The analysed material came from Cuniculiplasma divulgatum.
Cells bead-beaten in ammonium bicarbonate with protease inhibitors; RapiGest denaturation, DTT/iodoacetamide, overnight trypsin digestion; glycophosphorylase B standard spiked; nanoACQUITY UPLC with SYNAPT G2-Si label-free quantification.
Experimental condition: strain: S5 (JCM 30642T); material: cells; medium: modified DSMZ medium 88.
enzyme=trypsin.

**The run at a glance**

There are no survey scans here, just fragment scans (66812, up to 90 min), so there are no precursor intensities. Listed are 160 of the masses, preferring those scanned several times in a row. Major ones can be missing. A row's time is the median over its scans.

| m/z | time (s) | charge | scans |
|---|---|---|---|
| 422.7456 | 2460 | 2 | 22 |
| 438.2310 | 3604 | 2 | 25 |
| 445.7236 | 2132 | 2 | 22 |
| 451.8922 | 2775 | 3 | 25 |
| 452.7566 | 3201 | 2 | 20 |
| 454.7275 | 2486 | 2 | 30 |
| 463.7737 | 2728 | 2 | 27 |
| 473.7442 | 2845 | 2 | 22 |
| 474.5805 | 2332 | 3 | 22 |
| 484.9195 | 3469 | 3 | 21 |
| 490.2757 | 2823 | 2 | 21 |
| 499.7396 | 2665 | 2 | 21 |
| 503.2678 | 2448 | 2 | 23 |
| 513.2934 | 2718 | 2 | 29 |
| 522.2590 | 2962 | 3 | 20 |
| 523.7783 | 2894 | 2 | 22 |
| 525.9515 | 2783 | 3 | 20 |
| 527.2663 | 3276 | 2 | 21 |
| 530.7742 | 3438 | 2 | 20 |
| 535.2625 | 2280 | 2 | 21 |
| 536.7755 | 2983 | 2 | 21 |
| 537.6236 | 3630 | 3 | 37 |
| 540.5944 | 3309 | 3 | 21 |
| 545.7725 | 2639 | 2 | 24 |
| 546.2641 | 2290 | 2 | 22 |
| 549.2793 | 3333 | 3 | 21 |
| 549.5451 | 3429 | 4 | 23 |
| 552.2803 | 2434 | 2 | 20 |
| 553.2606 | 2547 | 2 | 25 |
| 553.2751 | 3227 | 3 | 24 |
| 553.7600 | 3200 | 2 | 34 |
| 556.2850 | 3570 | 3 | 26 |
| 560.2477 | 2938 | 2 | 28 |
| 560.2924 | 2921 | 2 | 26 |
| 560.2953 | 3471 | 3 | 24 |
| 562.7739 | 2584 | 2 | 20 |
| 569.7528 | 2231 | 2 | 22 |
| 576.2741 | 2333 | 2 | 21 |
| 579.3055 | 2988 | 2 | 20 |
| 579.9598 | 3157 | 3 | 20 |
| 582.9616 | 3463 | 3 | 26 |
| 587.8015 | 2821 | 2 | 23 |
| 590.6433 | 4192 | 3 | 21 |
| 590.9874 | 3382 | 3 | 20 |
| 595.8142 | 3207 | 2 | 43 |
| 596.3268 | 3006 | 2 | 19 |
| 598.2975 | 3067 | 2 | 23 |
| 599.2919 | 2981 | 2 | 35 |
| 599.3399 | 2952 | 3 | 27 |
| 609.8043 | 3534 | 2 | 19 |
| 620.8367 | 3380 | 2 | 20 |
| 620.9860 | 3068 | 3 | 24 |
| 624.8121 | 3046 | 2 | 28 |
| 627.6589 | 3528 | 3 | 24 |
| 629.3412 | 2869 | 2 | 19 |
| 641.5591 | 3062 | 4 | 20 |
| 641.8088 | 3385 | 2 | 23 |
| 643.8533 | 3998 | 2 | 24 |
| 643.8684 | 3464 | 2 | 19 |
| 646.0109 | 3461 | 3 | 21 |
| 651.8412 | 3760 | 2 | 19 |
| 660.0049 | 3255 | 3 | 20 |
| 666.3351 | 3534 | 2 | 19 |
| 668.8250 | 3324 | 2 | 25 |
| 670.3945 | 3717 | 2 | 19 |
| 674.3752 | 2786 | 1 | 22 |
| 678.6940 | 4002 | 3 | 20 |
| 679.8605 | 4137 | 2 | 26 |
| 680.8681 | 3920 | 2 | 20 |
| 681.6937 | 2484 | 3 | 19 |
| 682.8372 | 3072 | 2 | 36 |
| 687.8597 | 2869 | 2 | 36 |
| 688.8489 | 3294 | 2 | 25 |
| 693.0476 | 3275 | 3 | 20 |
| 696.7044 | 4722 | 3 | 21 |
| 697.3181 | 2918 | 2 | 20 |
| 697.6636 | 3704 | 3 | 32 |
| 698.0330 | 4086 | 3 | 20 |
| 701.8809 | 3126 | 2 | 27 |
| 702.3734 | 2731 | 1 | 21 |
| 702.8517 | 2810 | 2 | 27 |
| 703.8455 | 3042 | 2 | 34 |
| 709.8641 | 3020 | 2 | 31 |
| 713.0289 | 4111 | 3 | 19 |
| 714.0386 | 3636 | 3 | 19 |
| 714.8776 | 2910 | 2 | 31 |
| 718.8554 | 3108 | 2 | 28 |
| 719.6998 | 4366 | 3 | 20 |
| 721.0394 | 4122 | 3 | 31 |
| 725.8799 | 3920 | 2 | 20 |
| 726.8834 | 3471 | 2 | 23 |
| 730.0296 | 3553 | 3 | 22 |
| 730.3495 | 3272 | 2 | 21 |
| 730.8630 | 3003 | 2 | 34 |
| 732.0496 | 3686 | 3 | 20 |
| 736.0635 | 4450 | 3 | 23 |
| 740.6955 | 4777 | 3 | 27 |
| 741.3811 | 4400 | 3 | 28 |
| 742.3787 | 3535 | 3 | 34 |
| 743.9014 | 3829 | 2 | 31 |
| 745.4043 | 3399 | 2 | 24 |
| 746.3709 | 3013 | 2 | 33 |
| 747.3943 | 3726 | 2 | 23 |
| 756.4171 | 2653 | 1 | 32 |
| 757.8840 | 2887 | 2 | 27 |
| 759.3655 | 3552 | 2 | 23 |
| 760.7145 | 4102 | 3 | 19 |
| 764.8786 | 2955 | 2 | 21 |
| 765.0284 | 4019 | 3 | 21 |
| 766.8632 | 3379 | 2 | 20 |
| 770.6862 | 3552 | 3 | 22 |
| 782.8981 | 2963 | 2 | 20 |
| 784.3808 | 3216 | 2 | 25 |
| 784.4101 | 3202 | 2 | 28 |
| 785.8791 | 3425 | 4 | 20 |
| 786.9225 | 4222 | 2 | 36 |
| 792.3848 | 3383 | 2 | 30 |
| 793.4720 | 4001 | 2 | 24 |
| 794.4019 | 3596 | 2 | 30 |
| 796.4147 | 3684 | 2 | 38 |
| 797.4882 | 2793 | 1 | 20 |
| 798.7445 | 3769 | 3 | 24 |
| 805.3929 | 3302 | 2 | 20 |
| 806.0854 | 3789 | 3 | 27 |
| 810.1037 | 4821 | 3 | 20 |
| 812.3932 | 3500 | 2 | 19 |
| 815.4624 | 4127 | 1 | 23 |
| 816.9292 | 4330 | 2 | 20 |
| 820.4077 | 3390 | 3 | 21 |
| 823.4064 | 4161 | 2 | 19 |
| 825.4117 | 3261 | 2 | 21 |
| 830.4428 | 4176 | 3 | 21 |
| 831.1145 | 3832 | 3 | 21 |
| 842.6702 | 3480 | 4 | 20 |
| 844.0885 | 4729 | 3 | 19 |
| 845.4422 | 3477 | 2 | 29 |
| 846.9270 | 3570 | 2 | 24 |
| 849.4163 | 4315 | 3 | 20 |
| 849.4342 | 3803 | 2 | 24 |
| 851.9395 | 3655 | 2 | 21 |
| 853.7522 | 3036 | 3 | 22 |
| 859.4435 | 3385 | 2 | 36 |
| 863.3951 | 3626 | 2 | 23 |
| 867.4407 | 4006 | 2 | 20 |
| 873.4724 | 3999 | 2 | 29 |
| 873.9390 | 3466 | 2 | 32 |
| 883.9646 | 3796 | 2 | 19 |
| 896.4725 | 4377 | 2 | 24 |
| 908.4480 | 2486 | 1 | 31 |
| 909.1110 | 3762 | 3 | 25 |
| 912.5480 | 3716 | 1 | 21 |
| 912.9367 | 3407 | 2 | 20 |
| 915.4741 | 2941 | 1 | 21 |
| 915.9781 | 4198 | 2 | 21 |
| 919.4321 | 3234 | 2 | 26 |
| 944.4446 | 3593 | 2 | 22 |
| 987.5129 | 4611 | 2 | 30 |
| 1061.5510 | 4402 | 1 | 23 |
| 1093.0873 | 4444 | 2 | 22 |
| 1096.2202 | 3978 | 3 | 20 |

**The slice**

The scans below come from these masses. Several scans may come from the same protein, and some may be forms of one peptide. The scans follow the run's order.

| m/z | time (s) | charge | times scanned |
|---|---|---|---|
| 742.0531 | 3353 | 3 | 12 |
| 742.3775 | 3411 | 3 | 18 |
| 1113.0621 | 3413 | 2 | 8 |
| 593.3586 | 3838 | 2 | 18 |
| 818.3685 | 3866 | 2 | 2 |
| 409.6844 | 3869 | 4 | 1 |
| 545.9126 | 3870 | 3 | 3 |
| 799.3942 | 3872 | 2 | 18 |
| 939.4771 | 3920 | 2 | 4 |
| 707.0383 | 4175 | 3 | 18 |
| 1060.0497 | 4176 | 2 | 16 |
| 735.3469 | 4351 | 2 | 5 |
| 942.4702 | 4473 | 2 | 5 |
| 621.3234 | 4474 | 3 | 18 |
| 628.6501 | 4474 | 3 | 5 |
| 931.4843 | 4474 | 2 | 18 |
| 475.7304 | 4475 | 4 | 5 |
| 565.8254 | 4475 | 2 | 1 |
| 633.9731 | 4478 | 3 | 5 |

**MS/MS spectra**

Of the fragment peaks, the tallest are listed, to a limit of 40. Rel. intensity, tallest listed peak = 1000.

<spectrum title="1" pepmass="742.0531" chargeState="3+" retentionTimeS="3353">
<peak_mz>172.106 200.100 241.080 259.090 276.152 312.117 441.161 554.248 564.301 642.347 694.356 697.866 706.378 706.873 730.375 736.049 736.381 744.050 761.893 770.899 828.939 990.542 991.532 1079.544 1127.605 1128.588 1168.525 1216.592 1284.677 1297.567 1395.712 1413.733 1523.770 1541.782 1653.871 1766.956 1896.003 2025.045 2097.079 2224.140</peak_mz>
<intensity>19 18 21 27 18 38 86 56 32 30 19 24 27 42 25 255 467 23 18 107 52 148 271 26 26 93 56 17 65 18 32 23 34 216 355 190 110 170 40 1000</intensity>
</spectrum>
Proposed sequence: QAEELLEQGVHPTVIANGYR
Assignment confidence: high
From: Thermosome subunit alpha (CPM_1359, A0A1N5VEY8)
Matched peaks:
  172.106 a2
  200.100 b2
  312.117 b3-NH3
  441.161 b4-NH3
  554.248 b5-NH3
  564.301 y10^2
  642.347 y12^2
  697.866 y13-NH3^2
  706.378 y13^2
  706.873 y13^2+i
  736.049 precursor-H2O^3
  736.381 precursor-NH3^3
  761.893 y14-H2O^2
  770.899 y14^2
  990.542 y9
  1079.544 b10-H2O
  1127.605 y10
  1216.592 b11-H2O
  1523.770 y14-NH3
  1653.871 y15
  1766.956 y16
  1896.003 y17
  2025.045 y18
  2224.140 precursor

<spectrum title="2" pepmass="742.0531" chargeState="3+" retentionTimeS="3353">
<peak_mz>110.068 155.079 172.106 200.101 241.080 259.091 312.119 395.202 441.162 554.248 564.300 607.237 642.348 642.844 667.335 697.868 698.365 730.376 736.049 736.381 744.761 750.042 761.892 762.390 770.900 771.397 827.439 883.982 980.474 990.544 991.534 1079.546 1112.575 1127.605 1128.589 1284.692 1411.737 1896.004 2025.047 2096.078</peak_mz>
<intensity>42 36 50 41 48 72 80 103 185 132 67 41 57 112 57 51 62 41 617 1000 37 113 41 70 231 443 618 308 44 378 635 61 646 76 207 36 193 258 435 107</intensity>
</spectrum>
Same precursor as scan 1 and at about the same time. The peaks in common include scan 1's b2, y9, y10, y10^2, y12^2, y14^2, y17 and y18.
Proposed sequence: QAEELLEQGVHPTVIANGYR
Assignment confidence: very high
From: Thermosome subunit alpha (CPM_1359, A0A1N5VEY8)
Matched peaks:
  110.068 H immonium
  172.106 a2
  200.101 b2
  241.080 internal EE-H2O
  259.091 internal EE
  312.119 b3-NH3
  395.202 y3
  441.162 b4-NH3
  554.248 b5-NH3
  564.300 y10^2
  642.348 y12^2
  667.335 b6-NH3
  697.868 y13-NH3^2
  698.365 y13-NH3^2+i
  736.049 precursor-H2O^3
  736.381 precursor-NH3^3
  761.892 y14-H2O^2
  762.390 y14-NH3^2
  770.900 y14^2
  827.439 y15^2
  883.982 y16^2
  980.474 b9-H2O
  990.544 y9
  1079.546 b10-H2O
  1112.575 precursor^2
  1127.605 y10
  1411.737 y13
  1896.004 y17
  2025.047 y18
  2096.078 y19

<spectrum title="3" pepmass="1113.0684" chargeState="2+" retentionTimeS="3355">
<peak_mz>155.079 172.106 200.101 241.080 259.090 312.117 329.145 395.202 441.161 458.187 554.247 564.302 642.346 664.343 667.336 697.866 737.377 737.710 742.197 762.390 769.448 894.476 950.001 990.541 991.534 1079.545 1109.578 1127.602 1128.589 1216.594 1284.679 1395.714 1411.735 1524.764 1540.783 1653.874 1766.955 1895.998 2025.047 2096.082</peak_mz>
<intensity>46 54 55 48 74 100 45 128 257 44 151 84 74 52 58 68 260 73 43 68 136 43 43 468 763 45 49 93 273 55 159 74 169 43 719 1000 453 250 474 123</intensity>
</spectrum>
Proposed sequence: QAEELLEQGVHPTVIANGYR isolated at M+1
Assignment confidence: very high
From: Thermosome subunit alpha (CPM_1359, A0A1N5VEY8)
Matched peaks:
  172.106 a2
  200.101 b2
  241.080 internal EE-H2O
  259.090 internal EE
  312.117 b3-NH3
  329.145 b3
  395.202 y3
  441.161 b4-NH3
  458.187 b4
  554.247 b5-NH3
  564.302 y10^2
  642.346 y12^2
  667.336 b6-NH3
  697.866 y13-NH3^2
  762.390 y14-NH3^2
  990.541 y9
  1079.545 b10-H2O
  1109.578 y10-H2O
  1127.602 y10
  1216.594 b11-H2O
  1411.735 y13
  1540.783 y14
  1653.874 y15
  1766.955 y16
  1895.998 y17
  2025.047 y18
  2096.082 y19

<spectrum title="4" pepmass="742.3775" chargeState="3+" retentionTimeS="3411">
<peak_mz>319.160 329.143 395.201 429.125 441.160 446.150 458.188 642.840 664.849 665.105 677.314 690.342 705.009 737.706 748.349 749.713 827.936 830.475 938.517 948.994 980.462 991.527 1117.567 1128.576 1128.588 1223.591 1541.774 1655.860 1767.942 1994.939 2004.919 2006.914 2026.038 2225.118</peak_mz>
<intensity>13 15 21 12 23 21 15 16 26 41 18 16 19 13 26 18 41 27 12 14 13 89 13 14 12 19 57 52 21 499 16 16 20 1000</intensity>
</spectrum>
Compared with scan 1, this peptide measures about 0.97 Da heavier. Moved by the same mass, divided by the ion's charge: that scan's y9 to 991.527, y10 to 1128.576, y12^2 to 642.840, y16 to 1767.942, y18 to 2026.038.
Proposed sequence: QAEELLEQGVHPTVIAN[+0.9840]GYR
Assignment confidence: high
From: Thermosome subunit alpha (CPM_1359, A0A1N5VEY8)
Matched peaks:
  329.143 b3
  395.201 y3
  441.160 b4-NH3
  458.188 b4
  642.840 y12^2
  677.314 y6-NH3
  827.936 y15^2
  948.994 y17^2
  980.462 b9-H2O
  991.527 y9
  1128.576 y10
  1541.774 y14
  1767.942 y16
  2026.038 y18
  2225.118 precursor

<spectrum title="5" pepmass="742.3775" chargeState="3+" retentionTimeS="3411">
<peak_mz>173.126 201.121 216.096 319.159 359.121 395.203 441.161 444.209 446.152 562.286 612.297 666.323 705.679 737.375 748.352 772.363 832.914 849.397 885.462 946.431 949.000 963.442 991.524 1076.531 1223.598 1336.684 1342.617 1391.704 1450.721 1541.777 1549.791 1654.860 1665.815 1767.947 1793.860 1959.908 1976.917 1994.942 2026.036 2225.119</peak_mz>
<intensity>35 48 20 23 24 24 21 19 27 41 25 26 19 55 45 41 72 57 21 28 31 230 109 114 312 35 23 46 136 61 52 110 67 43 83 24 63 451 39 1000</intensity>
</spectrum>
Same precursor as scan 4 and at about the same time. Shared peaks include that scan's y3, y9, y14, y16, y17^2 and y18.
Proposed sequence: QAEELLEQGVHPTVIAN[+0.9840]GYR
Assignment confidence: moderate
From: Thermosome subunit alpha (CPM_1359, A0A1N5VEY8), if the peptide is right
Matched peaks:
  395.203 y3
  441.161 b4-NH3
  949.000 y17^2
  991.524 y9
  1541.777 y14
  1654.860 y15
  1767.947 y16
  2026.036 y18
  2225.119 precursor

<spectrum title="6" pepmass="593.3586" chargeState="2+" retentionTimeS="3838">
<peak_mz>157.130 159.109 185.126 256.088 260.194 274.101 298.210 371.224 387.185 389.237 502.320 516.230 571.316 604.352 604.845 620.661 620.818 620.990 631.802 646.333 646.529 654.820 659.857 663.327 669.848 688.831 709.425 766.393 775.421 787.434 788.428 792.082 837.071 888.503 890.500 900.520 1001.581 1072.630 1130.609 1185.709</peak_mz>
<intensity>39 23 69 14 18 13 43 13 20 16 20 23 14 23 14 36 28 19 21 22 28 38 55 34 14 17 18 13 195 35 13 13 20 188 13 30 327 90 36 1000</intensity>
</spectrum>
Proposed sequence: IALIDSALEIK
Assignment confidence: very high
From: Thermosome subunit alpha (CPM_1359, A0A1N5VEY8)
Matched peaks:
  157.130 a2
  185.126 b2
  260.194 y2
  274.101 internal DSA
  298.210 b3
  371.224 y3-H2O
  387.185 internal IDSA
  389.237 y3
  502.320 y4
  775.421 y7
  888.503 y8
  1001.581 y9
  1072.630 y10
  1185.709 precursor

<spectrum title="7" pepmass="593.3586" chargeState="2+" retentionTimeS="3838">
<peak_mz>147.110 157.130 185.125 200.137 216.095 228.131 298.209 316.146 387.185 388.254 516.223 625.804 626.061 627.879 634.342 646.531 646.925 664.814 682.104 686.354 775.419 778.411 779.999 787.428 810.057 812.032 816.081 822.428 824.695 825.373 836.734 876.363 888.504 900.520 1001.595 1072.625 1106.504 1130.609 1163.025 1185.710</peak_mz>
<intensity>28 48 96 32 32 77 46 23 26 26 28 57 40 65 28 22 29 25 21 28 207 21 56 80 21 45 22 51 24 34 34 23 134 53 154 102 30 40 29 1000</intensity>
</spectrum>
The same precursor as scan 6 and at about the same time. Shared peaks include that scan's b2, b3, y7, y8, y9 and y10.
Proposed sequence: IALIDSALEIK
Assignment confidence: high
From: Thermosome subunit alpha (CPM_1359, A0A1N5VEY8)
Matched peaks:
  185.125 b2
  298.209 b3
  387.185 internal IDSA
  775.419 y7
  888.504 y8
  1001.595 y9
  1072.625 y10
  1185.710 precursor

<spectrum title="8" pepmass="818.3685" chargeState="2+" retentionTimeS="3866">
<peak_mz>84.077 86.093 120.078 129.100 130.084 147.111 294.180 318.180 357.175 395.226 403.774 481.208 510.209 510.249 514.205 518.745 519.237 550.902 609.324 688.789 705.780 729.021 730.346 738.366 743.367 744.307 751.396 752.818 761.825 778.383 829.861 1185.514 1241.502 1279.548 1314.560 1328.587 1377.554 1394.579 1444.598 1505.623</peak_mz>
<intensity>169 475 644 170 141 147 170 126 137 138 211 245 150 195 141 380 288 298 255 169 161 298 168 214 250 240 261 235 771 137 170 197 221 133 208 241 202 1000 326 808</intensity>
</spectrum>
Proposed sequence: IQDFLDQEVDTFK plus a potassium ion in place of a proton (+37.956 Da), site not determined
Assignment confidence: high
From: Thermosome subunit alpha (CPM_1359, A0A1N5VEY8)
Matched peaks:
  86.093 L/I immonium
  120.078 F immonium
  129.100 y1-H2O
  130.084 y1-NH3
  147.111 y1
  294.180 y2
  357.175 b3
  395.226 y3
  510.209 y8^2
  510.249 y4
  609.324 y5
  688.789 y11-H2O^2
  738.366 y6
  752.818 y12-H2O^2
  761.825 y12^2
  1241.502 b10
  1279.548 y10
  1377.554 y11-NH3
  1394.579 y11
  1505.623 y12-NH3

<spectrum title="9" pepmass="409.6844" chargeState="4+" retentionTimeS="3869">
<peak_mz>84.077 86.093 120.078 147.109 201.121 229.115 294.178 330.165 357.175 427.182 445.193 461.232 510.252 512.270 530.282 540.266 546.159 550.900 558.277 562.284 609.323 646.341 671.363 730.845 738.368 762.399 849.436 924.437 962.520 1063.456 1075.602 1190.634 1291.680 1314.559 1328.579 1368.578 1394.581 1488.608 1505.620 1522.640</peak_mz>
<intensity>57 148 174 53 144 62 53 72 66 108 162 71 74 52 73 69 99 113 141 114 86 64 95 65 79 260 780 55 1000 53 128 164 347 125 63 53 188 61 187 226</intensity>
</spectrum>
The same neutral mass as scan 8, in a different charge state and at about the same time. A modification may sit on another residue here, which would move the fragments between the two sites. Recurring here: that scan's b3, y2, y4, y5, y6 and y11.
Proposed sequence: IQDFLDQEVDTFK with a calcium ion in place of two protons (+37.947 Da); the site is not settled
Assignment confidence: high
From: Thermosome subunit alpha (CPM_1359, A0A1N5VEY8)
Matched peaks:
  294.178 y2
  357.175 b3
  510.252 y4
  609.323 y5
  738.368 y6
  1394.581 y11
  1505.620 y12-NH3
  1522.640 y12

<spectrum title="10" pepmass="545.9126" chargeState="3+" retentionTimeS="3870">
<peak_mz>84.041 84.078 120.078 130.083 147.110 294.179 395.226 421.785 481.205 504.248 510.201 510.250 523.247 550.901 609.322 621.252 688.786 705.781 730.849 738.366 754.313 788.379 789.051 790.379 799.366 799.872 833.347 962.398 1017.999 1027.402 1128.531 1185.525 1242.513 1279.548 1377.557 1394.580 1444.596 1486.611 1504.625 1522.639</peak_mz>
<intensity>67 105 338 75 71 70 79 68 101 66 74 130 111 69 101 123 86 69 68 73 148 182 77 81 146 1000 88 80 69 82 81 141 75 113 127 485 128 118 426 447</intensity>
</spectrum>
The same neutral mass as scan 9, at another charge and at about the same time. Shared peaks include scan 9's y2, y4, y5, y6, y11 and y12.
Proposed sequence: IQDFLDQEVDTFK with a calcium ion in place of two protons (+37.947 Da) (unlocalised)
Assignment confidence: high
From: Thermosome subunit alpha (CPM_1359, A0A1N5VEY8)
Matched peaks:
  147.110 y1
  294.179 y2
  395.226 y3
  504.248 b4
  510.201 y8^2
  510.250 y4
  609.322 y5
  688.786 y11-H2O^2
  738.366 y6
  1027.402 b8
  1279.548 y10
  1377.557 y11-NH3
  1394.580 y11
  1504.625 y12-H2O
  1522.639 y12

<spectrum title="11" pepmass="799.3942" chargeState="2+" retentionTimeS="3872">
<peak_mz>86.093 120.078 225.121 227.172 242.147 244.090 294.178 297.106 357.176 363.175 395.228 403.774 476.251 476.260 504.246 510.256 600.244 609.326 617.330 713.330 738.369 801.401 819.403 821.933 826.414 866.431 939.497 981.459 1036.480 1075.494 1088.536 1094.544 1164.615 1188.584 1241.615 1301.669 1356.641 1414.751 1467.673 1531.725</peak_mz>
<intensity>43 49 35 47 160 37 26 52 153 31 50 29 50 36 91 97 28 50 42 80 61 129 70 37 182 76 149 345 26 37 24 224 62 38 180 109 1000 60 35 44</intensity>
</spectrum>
Compared with scan 9, the neutral mass is about 37.93 Da lighter. The peaks in common include scan 9's b3, y2, y4, y5 and y6. Moved by the same mass: that scan's y11 to 1356.641.
Proposed sequence: IQDFLDQEVDTFK
Assignment confidence: very high
From: Thermosome subunit alpha (CPM_1359, A0A1N5VEY8)
Matched peaks:
  225.121 b2-NH3
  242.147 b2
  294.178 y2
  357.176 b3
  395.228 y3
  476.251 a4
  504.246 b4
  510.256 y4
  609.326 y5
  617.330 b5
  738.369 y6
  866.431 y7
  981.459 y8
  1088.536 b9
  1094.544 y9
  1241.615 y10
  1356.641 y11
  1467.673 y12-NH3

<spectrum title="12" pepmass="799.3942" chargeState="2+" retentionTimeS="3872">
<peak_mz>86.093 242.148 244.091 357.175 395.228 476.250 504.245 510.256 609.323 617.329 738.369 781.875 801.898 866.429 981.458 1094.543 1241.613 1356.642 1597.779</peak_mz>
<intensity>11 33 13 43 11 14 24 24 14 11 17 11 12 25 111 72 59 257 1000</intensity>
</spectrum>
The same precursor as scan 11 and at about the same time. Recurring here: that scan's y4, y5, y6, y7, y8, y9, y10 and y11.
Proposed sequence: IQDFLDQEVDTFK
Assignment confidence: very high
From: Thermosome subunit alpha (CPM_1359, A0A1N5VEY8)
Matched peaks:
  242.148 b2
  357.175 b3
  395.228 y3
  476.250 a4
  504.245 b4
  510.256 y4
  609.323 y5
  617.329 b5
  738.369 y6
  866.429 y7
  981.458 y8
  1094.543 y9
  1241.613 y10
  1356.642 y11
  1597.779 precursor

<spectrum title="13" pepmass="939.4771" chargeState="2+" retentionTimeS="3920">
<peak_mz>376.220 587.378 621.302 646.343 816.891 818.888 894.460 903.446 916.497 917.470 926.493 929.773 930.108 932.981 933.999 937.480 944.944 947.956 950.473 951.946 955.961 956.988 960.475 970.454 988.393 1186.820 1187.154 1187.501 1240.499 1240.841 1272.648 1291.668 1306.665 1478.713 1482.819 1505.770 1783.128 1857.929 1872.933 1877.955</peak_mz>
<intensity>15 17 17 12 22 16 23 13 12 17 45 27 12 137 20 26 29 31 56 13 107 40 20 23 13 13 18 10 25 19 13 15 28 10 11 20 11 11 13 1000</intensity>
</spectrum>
Proposed sequence: SGGSVNETELIM[+15.9949]GLVIDK
Assignment confidence: low
From: Thermosome subunit alpha (CPM_1359, A0A1N5VEY8), if the peptide is right
Matched peaks:
  587.378 y5
  1877.955 precursor

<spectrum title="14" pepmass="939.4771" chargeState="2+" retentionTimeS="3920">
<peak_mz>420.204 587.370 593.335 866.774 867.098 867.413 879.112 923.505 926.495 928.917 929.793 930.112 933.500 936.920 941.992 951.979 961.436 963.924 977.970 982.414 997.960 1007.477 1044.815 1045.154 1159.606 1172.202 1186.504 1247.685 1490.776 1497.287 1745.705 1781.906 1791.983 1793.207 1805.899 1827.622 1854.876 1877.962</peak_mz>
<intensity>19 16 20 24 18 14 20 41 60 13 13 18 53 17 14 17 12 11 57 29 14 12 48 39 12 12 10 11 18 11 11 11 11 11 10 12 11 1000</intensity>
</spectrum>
Proposed sequence: SGGSVNETELIM[+15.9949]GLVIDK
Assignment confidence: low
From: Thermosome subunit alpha (CPM_1359, A0A1N5VEY8), if the peptide is right
Matched peaks:
  587.370 y5
  1247.685 y11
  1490.776 y13
  1877.962 precursor

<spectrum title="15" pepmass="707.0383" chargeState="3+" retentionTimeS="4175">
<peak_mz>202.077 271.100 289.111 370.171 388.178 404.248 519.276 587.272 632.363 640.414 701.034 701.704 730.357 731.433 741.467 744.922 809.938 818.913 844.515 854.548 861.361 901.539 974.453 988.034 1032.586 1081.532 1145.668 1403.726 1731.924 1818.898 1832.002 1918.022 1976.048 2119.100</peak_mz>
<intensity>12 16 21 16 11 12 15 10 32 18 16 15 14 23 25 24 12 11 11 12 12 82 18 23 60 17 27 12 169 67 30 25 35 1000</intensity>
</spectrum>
Proposed sequence: SGGSVNETELIMGLVIDKEK
Assignment confidence: very high
From: Thermosome subunit alpha (CPM_1359, A0A1N5VEY8)
Matched peaks:
  271.100 b4-H2O
  289.111 b4
  370.171 b5-H2O
  388.178 b5
  404.248 y3
  519.276 y4
  632.363 y5
  701.034 precursor-H2O^3
  731.433 y6
  744.922 y13^2
  844.515 y7
  861.361 b9
  901.539 y8
  974.453 b10
  988.034 y18^2
  1032.586 y9
  1145.668 y10
  1731.924 y15
  1918.022 y17
  2119.100 precursor

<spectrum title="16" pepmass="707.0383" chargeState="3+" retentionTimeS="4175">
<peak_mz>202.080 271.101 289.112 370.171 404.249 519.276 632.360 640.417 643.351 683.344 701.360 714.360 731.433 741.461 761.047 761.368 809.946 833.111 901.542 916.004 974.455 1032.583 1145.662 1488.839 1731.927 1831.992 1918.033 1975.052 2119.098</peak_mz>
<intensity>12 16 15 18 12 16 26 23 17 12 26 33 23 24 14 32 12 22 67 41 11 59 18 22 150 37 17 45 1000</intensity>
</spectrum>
Same precursor as scan 15 and at about the same time. The peaks in common include scan 15's y4, y5, y6, y8, y9, y10, y15 and y17.
Proposed sequence: SGGSVNETELIMGLVIDKEK
Assignment confidence: very high
From: Thermosome subunit alpha (CPM_1359, A0A1N5VEY8)
Matched peaks:
  202.080 b3
  271.101 b4-H2O
  289.112 b4
  370.171 b5-H2O
  404.249 y3
  519.276 y4
  632.360 y5
  701.360 precursor-NH3^3
  731.433 y6
  901.542 y8
  916.004 y16^2
  974.455 b10
  1032.583 y9
  1145.662 y10
  1488.839 y13
  1731.927 y15
  1918.033 y17
  1975.052 y18
  2119.098 precursor

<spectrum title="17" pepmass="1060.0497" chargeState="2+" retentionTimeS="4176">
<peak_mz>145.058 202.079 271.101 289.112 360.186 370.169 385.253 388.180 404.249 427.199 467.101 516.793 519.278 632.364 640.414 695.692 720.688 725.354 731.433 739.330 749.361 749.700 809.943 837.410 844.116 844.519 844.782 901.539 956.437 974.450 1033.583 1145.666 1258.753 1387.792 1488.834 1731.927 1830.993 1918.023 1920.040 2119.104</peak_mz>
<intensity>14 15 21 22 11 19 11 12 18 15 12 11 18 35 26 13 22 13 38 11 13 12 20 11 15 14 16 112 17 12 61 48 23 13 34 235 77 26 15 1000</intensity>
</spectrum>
The same neutral mass as scan 15, at another charge and at about the same time. Shared peaks include scan 15's y4, y5, y6, y7, y8, y10, y15 and y17.
Proposed sequence: SGGSVNETELIMGLVIDKEK
Assignment confidence: very high
From: Thermosome subunit alpha (CPM_1359, A0A1N5VEY8)
Matched peaks:
  145.058 b2
  202.079 b3
  271.101 b4-H2O
  289.112 b4
  360.186 a5
  370.169 b5-H2O
  388.180 b5
  404.249 y3
  519.278 y4
  632.364 y5
  731.433 y6
  844.519 y7
  901.539 y8
  956.437 b10-H2O
  974.450 b10
  1145.666 y10
  1258.753 y11
  1387.792 y12
  1488.834 y13
  1731.927 y15
  1830.993 y16
  1918.023 y17
  2119.104 precursor

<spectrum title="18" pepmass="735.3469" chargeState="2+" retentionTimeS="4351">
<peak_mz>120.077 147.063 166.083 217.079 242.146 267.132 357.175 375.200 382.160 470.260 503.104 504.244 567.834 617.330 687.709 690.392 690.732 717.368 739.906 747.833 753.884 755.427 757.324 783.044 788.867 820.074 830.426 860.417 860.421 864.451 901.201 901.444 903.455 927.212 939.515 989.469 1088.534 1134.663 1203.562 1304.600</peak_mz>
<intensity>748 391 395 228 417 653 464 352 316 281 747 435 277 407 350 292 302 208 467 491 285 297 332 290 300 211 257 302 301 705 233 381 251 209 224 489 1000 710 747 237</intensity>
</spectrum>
Relative to scan 11, this peptide measures about 128.09 Da lighter. Shared peaks include that scan's b2, b3, b4, b5 and b9. Shifted by that mass: that scan's y2 to 166.083 (y1 here), y3 to 267.132 (y2 here), y4 to 382.160 (y3 here).
Proposed sequence: IQDFLDQEVDTF
Assignment confidence: very high
From: Thermosome subunit alpha (CPM_1359, A0A1N5VEY8)
Matched peaks:
  166.083 y1
  242.146 b2
  267.132 y2
  357.175 b3
  382.160 y3
  504.244 b4
  617.330 b5
  860.417 b7
  989.469 b8
  1088.534 b9
  1203.562 b10
  1304.600 b11

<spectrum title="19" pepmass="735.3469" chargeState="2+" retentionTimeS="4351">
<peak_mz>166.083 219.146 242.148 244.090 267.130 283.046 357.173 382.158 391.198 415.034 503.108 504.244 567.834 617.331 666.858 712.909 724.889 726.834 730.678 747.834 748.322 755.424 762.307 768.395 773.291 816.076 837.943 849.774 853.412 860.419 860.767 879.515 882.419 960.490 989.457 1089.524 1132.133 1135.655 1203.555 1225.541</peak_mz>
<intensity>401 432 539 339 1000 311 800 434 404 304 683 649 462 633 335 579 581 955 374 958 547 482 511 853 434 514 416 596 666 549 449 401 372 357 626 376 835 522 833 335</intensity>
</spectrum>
The same precursor as scan 18 and at about the same time. Shared peaks include that scan's b4, b5, b7, b8, b10, y1, y2 and y3.
Proposed sequence: IQDFLDQEVDTF
Assignment confidence: very high
From: Thermosome subunit alpha (CPM_1359, A0A1N5VEY8)
Matched peaks:
  166.083 y1
  242.148 b2
  267.130 y2
  357.173 b3
  382.158 y3
  504.244 b4
  617.331 b5
  726.834 precursor-NH3^2
  860.419 b7
  989.457 b8
  1203.555 b10

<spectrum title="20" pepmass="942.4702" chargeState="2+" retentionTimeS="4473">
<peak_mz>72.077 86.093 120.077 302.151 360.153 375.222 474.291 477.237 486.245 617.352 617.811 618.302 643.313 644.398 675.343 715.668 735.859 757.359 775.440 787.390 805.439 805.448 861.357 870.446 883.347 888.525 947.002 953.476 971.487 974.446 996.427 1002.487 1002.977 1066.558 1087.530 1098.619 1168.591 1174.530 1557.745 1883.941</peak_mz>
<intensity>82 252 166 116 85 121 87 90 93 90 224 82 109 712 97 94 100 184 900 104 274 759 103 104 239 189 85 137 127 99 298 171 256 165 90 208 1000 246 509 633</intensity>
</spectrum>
Proposed sequence: SGGSVNETELIMGLVIDK with a sodium ion in place of a proton (+21.982 Da) (unlocalised)
Assignment confidence: low
From: Thermosome subunit alpha (CPM_1359, A0A1N5VEY8), if the peptide is right
Matched peaks:
  302.151 internal IMG
  375.222 y3
  474.291 y4
  644.398 y6
  775.440 y7
  870.446 y16^2
  883.347 b9
  888.525 y8
  996.427 b10
  1883.941 precursor

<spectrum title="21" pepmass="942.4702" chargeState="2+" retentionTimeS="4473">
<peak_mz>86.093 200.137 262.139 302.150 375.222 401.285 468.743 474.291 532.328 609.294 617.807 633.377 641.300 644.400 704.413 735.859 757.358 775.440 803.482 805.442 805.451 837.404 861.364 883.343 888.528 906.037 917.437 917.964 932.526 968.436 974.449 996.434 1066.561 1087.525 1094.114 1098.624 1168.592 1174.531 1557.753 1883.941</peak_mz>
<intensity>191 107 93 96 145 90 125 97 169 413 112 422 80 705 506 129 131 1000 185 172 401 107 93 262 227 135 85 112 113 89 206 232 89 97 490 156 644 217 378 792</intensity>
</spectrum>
Proposed sequence: SGGSVNETELIMGLVIDK + a sodium ion in place of a proton (+21.982 Da) (site open)
Assignment confidence: low
From: Thermosome subunit alpha (CPM_1359, A0A1N5VEY8), if the peptide is right
Matched peaks:
  262.139 y2
  375.222 y3
  474.291 y4
  644.400 y6
  775.440 y7
  883.343 b9
  888.528 y8
  968.436 a10
  996.434 b10
  1883.941 precursor

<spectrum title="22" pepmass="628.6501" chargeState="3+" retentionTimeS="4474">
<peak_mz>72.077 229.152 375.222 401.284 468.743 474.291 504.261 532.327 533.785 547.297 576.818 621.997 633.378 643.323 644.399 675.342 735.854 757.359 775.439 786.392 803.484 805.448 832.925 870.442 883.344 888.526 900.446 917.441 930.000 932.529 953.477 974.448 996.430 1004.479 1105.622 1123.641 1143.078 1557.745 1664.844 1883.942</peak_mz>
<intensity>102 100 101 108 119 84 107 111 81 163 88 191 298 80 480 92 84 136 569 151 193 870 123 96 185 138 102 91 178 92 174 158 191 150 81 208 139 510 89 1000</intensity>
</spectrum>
Proposed sequence: SGGSVNETELIMGLVIDK with a sodium ion in place of a proton (+21.982 Da); the site is not settled
Assignment confidence: low
From: Thermosome subunit alpha (CPM_1359, A0A1N5VEY8), if the peptide is right
Matched peaks:
  375.222 y3
  474.291 y4
  576.818 y10^2
  644.399 y6
  775.439 y7
  832.925 y15-H2O^2
  870.442 y16^2
  883.344 b9
  888.526 y8
  996.430 b10
  1664.844 y15-H2O
  1883.942 precursor

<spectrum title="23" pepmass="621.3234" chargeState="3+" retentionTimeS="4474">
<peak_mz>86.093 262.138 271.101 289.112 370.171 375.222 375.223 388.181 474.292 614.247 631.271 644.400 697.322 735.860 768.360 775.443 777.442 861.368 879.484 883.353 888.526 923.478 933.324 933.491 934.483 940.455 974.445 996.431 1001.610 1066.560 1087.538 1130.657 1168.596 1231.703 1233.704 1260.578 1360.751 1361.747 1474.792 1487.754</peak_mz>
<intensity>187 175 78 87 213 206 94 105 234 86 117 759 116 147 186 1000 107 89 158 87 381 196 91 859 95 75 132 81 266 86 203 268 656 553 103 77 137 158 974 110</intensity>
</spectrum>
Against scan 17, the neutral mass is about 257.14 Da lighter. The peaks in common include scan 17's b4, b5 and b10. Shifted by that mass: scan 17's y4 to 262.138 (y2 here), y5 to 375.223 (y3 here), y6 to 474.292 (y4 here), y8 to 644.400 (y6 here), y10 to 888.526 (y8 here).
Proposed sequence: SGGSVNETELIMGLVIDK
Assignment confidence: very high
From: Thermosome subunit alpha (CPM_1359, A0A1N5VEY8)
Matched peaks:
  262.138 y2
  271.101 b4-H2O
  289.112 b4
  370.171 b5-H2O
  375.223 y3
  388.181 b5
  474.292 y4
  614.247 b7-NH3
  631.271 b7
  644.400 y6
  775.443 y7
  861.368 b9
  888.526 y8
  974.445 b10
  1001.610 y9
  1087.538 b11
  1130.657 y10
  1231.703 y11
  1360.751 y12
  1361.747 y12+i
  1474.792 y13
  1487.754 b15

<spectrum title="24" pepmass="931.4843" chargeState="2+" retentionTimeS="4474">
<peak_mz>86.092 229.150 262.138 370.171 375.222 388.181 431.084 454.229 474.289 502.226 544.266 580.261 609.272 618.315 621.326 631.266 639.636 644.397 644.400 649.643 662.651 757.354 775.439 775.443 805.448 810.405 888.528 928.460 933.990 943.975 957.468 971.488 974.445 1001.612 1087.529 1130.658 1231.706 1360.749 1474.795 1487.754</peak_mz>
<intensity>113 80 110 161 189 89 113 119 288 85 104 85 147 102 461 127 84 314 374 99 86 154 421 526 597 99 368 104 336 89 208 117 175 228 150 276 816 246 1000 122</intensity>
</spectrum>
Same neutral mass as scan 23, at another charge and at about the same time. Shared peaks include that scan's y6, y7, y8, y9, y10, y11, y12 and y13.
Proposed sequence: SGGSVNETELIMGLVIDK
Assignment confidence: very high
From: Thermosome subunit alpha (CPM_1359, A0A1N5VEY8)
Matched peaks:
  262.138 y2
  370.171 b5-H2O
  375.222 y3
  388.181 b5
  474.289 y4
  502.226 b6
  631.266 b7
  644.397 y6
  775.439 y7
  888.528 y8
  974.445 b10
  1001.612 y9
  1087.529 b11
  1130.658 y10
  1231.706 y11
  1360.749 y12
  1474.795 y13
  1487.754 b15

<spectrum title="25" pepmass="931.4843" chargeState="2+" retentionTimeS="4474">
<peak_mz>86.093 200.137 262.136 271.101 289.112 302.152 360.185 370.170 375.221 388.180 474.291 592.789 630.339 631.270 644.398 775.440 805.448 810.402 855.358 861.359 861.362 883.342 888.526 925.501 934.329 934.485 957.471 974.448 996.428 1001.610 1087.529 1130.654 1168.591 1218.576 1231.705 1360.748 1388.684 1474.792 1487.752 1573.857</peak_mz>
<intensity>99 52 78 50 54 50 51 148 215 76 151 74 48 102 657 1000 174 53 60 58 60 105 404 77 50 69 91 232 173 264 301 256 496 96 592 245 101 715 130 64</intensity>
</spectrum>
The same precursor as scan 24 and at about the same time. Recurring here: that scan's y6, y7, y8, y9, y10, y11, y12 and y13.
Proposed sequence: SGGSVNETELIMGLVIDK
Assignment confidence: very high
From: Thermosome subunit alpha (CPM_1359, A0A1N5VEY8)
Matched peaks:
  262.136 y2
  271.101 b4-H2O
  289.112 b4
  302.152 internal IMG
  370.170 b5-H2O
  375.221 y3
  388.180 b5
  474.291 y4
  631.270 b7
  644.398 y6
  775.440 y7
  861.359 b9
  888.526 y8
  974.448 b10
  1001.610 y9
  1087.529 b11
  1130.654 y10
  1218.576 b12
  1231.705 y11
  1360.748 y12
  1388.684 b14
  1474.792 y13
  1487.752 b15
  1573.857 y14

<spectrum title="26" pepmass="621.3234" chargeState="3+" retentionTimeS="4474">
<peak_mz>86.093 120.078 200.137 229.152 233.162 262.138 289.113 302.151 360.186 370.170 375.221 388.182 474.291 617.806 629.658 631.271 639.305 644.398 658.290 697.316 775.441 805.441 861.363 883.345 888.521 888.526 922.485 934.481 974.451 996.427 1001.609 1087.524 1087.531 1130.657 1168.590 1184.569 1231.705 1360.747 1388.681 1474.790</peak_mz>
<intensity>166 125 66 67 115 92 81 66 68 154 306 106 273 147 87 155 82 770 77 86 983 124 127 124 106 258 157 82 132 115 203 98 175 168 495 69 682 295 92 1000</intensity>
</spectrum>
The same precursor as scan 23 and at about the same time. The peaks in common include that scan's y6, y7, y8, y9, y10, y11, y12 and y13.
Proposed sequence: SGGSVNETELIMGLVIDK
Assignment confidence: very high
From: Thermosome subunit alpha (CPM_1359, A0A1N5VEY8)
Matched peaks:
  262.138 y2
  289.113 b4
  360.186 a5
  370.170 b5-H2O
  375.221 y3
  388.182 b5
  474.291 y4
  631.271 b7
  644.398 y6
  775.441 y7
  861.363 b9
  888.521 y8
  974.451 b10
  1001.609 y9
  1087.524 b11
  1130.657 y10
  1231.705 y11
  1360.747 y12
  1388.681 b14
  1474.790 y13

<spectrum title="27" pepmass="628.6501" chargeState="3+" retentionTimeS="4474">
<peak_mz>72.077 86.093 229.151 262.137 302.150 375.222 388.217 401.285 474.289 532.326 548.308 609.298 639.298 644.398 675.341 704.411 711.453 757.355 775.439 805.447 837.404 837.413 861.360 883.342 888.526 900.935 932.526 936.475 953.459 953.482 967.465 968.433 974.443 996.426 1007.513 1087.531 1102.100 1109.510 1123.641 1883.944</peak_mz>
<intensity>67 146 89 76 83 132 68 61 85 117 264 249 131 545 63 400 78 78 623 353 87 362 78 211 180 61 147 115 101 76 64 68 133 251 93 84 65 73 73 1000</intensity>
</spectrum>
Proposed sequence: SGGSVNETELIMGLVIDK plus a sodium ion in place of a proton (+21.982 Da), site not determined
Assignment confidence: low
From: Thermosome subunit alpha (CPM_1359, A0A1N5VEY8), if the peptide is right
Matched peaks:
  262.137 y2
  375.222 y3
  388.217 y7^2
  474.289 y4
  644.398 y6
  775.439 y7
  883.342 b9
  888.526 y8
  968.433 a10
  996.426 b10
  1109.510 b11
  1883.944 precursor

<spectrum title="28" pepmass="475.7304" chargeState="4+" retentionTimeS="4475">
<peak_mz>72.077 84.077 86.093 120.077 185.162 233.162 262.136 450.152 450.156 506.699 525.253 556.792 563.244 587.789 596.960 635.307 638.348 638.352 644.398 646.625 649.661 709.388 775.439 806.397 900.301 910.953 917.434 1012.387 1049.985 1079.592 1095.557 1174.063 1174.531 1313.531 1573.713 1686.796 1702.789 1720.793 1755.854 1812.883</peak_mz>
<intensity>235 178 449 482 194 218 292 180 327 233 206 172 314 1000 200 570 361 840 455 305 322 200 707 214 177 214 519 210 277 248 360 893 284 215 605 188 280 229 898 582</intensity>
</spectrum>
Proposed sequence: SGGSVNETELIMGLVIDK and a calcium ion in place of two protons (+37.947 Da), position not fixed by the fragments
Assignment confidence: low
From: Thermosome subunit alpha (CPM_1359, A0A1N5VEY8), if the peptide is right
Matched peaks:
  262.136 y2
  644.398 y6
  775.439 y7
  806.397 y14^2
  1012.387 b10
  1313.531 b13
  1755.854 y16
  1812.883 y17

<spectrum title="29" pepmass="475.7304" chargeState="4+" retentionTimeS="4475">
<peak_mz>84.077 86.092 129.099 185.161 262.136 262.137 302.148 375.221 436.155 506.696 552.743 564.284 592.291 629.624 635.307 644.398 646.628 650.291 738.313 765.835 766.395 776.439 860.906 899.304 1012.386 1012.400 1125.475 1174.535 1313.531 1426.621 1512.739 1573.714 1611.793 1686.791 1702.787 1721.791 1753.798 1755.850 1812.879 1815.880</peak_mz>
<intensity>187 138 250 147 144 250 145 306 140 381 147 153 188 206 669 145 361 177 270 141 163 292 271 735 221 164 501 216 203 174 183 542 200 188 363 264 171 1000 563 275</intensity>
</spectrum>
Against scan 24, this peptide measures about 37.94 Da heavier. The peaks in common include scan 24's y2, y3 and y6. Moved by the same mass: that scan's b10 to 1012.386, b11 to 1125.475, y13 to 1512.739.
Proposed sequence: SGGSVNETELIMGLVIDK + a calcium ion in place of two protons (+37.947 Da) (site open)
Assignment confidence: high
From: Thermosome subunit alpha (CPM_1359, A0A1N5VEY8)
Matched peaks:
  262.137 y2
  375.221 y3
  644.398 y6
  899.304 b9
  1012.386 b10
  1125.475 b11
  1313.531 b13
  1426.621 b14
  1512.739 y13
  1611.793 y14
  1753.798 b17
  1755.850 y16
  1812.879 y17

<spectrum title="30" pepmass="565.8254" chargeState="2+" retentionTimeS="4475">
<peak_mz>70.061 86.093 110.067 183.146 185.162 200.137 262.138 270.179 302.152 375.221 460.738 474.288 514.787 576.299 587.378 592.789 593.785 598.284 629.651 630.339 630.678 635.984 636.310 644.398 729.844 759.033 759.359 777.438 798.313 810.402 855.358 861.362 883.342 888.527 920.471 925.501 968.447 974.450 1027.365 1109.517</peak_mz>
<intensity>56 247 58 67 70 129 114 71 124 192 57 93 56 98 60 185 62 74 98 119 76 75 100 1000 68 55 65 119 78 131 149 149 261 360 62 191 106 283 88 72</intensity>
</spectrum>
Against scan 23, the neutral mass is about 731.31 Da lighter. The peaks in common include that scan's y2, y3, y4, y6 and y8.
Proposed sequence: ELIMGLVIDK
Assignment confidence: very high
From: Thermosome subunit alpha (CPM_1359, A0A1N5VEY8)
Matched peaks:
  262.138 y2
  270.179 internal GLV
  302.152 internal IMG
  375.221 y3
  474.288 y4
  587.378 y5
  644.398 y6
  888.527 y8

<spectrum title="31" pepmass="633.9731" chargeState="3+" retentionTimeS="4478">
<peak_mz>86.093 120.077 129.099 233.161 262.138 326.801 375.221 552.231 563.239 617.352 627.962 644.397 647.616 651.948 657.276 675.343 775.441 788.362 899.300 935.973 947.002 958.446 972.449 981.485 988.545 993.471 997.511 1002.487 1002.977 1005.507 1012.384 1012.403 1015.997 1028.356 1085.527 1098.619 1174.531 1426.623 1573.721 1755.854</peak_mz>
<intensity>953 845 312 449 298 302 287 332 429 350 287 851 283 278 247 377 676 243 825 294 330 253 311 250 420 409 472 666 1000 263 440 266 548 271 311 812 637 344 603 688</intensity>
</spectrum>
Proposed sequence: SGGSVNETELIMGLVIDK, carrying a potassium ion in place of a proton (+37.956 Da) at an undetermined site
Assignment confidence: low
From: Thermosome subunit alpha (CPM_1359, A0A1N5VEY8), if the peptide is right
Matched peaks:
  262.138 y2
  375.221 y3
  627.962 precursor-H2O^3
  644.397 y6
  775.441 y7
  899.300 b9
  1012.403 b10
  1426.623 b14
  1755.854 y16

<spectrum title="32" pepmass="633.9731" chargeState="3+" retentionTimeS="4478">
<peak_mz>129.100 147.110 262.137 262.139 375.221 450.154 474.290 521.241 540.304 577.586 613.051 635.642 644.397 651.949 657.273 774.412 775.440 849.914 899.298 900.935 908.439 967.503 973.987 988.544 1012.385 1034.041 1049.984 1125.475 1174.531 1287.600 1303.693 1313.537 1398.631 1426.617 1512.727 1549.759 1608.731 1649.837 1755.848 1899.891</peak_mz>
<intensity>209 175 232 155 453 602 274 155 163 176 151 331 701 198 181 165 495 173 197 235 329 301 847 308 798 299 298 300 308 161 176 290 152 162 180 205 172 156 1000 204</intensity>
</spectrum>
The same neutral mass as scan 29, in a different charge state and at about the same time. Shared peaks include that scan's b11, b13, b14, y2, y3, y6, y13 and y16.
Proposed sequence: SGGSVNETELIMGLVIDK with a calcium ion in place of two protons (+37.947 Da); the site is not settled
Assignment confidence: high
From: Thermosome subunit alpha (CPM_1359, A0A1N5VEY8)
Matched peaks:
  262.139 y2
  375.221 y3
  474.290 y4
  644.397 y6
  775.440 y7
  849.914 y15^2
  899.298 b9
  1012.385 b10
  1125.475 b11
  1313.537 b13
  1398.631 a14
  1426.617 b14
  1512.727 y13
  1755.848 y16
  1899.891 precursor

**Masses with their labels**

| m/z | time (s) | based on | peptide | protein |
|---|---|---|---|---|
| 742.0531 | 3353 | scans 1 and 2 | QAEELLEQGVHPTVIANGYR | Thermosome subunit alpha (A0A1N5VEY8) |
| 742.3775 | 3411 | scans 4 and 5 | QAEELLEQGVHPTVIAN[+0.9840]GYR | Thermosome subunit alpha (A0A1N5VEY8) |
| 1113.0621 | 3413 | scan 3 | QAEELLEQGVHPTVIANGYR isolated at M+1 | Thermosome subunit alpha (A0A1N5VEY8) |
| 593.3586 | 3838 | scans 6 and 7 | IALIDSALEIK | Thermosome subunit alpha (A0A1N5VEY8) |
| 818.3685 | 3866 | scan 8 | IQDFLDQEVDTFK and a potassium ion in place of a proton (+37.956 Da), position not fixed by the fragments | Thermosome subunit alpha (A0A1N5VEY8) |
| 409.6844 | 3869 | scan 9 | IQDFLDQEVDTFK with a calcium ion in place of two protons (+37.947 Da); the site is not settled | Thermosome subunit alpha (A0A1N5VEY8) |
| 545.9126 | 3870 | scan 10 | IQDFLDQEVDTFK + a calcium ion in place of two protons (+37.947 Da) (site open) | Thermosome subunit alpha (A0A1N5VEY8) |
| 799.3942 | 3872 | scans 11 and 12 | IQDFLDQEVDTFK | Thermosome subunit alpha (A0A1N5VEY8) |
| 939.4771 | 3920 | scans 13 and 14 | SGGSVNETELIM[+15.9949]GLVIDK (uncertain) | Thermosome subunit alpha (A0A1N5VEY8), if the peptide is right |
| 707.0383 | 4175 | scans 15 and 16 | SGGSVNETELIMGLVIDKEK | Thermosome subunit alpha (A0A1N5VEY8) |
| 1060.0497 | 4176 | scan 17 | SGGSVNETELIMGLVIDKEK | Thermosome subunit alpha (A0A1N5VEY8) |
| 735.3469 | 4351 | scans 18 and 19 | IQDFLDQEVDTF | Thermosome subunit alpha (A0A1N5VEY8) |
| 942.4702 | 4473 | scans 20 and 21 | SGGSVNETELIMGLVIDK and a sodium ion in place of a proton (+21.982 Da), position not fixed by the fragments (only a guess) | Thermosome subunit alpha (A0A1N5VEY8), if the peptide is right |
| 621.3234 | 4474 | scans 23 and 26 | SGGSVNETELIMGLVIDK | Thermosome subunit alpha (A0A1N5VEY8) |
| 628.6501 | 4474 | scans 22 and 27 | SGGSVNETELIMGLVIDK with a sodium ion in place of a proton (+21.982 Da) (unlocalised) (only a guess) | Thermosome subunit alpha (A0A1N5VEY8), if the peptide is right |
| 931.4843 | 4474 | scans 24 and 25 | SGGSVNETELIMGLVIDK | Thermosome subunit alpha (A0A1N5VEY8) |
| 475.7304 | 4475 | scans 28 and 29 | SGGSVNETELIMGLVIDK + a calcium ion in place of two protons (+37.947 Da) (site open) | Thermosome subunit alpha (A0A1N5VEY8) |
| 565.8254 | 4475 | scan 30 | ELIMGLVIDK | Thermosome subunit alpha (A0A1N5VEY8) |
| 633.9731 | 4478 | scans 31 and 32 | SGGSVNETELIMGLVIDK + a calcium ion in place of two protons (+37.947 Da) (site open) | Thermosome subunit alpha (A0A1N5VEY8) |

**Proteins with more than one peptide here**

- Scans 1, 2, 3, 4, 6, 7, 8, 9, 10, 11, 12, 15, 16, 17, 18, 19, 23, 24, 25, 26, 29, 30 and 32: 7 peptides of Thermosome subunit alpha (CPM_1359, A0A1N5VEY8). These scans cover residues 109-128, 203-222, 236-246 and 262-274 of its 546 residues. Scans 5, 13, 14, 20, 21, 22, 27, 28 and 31 may belong here too.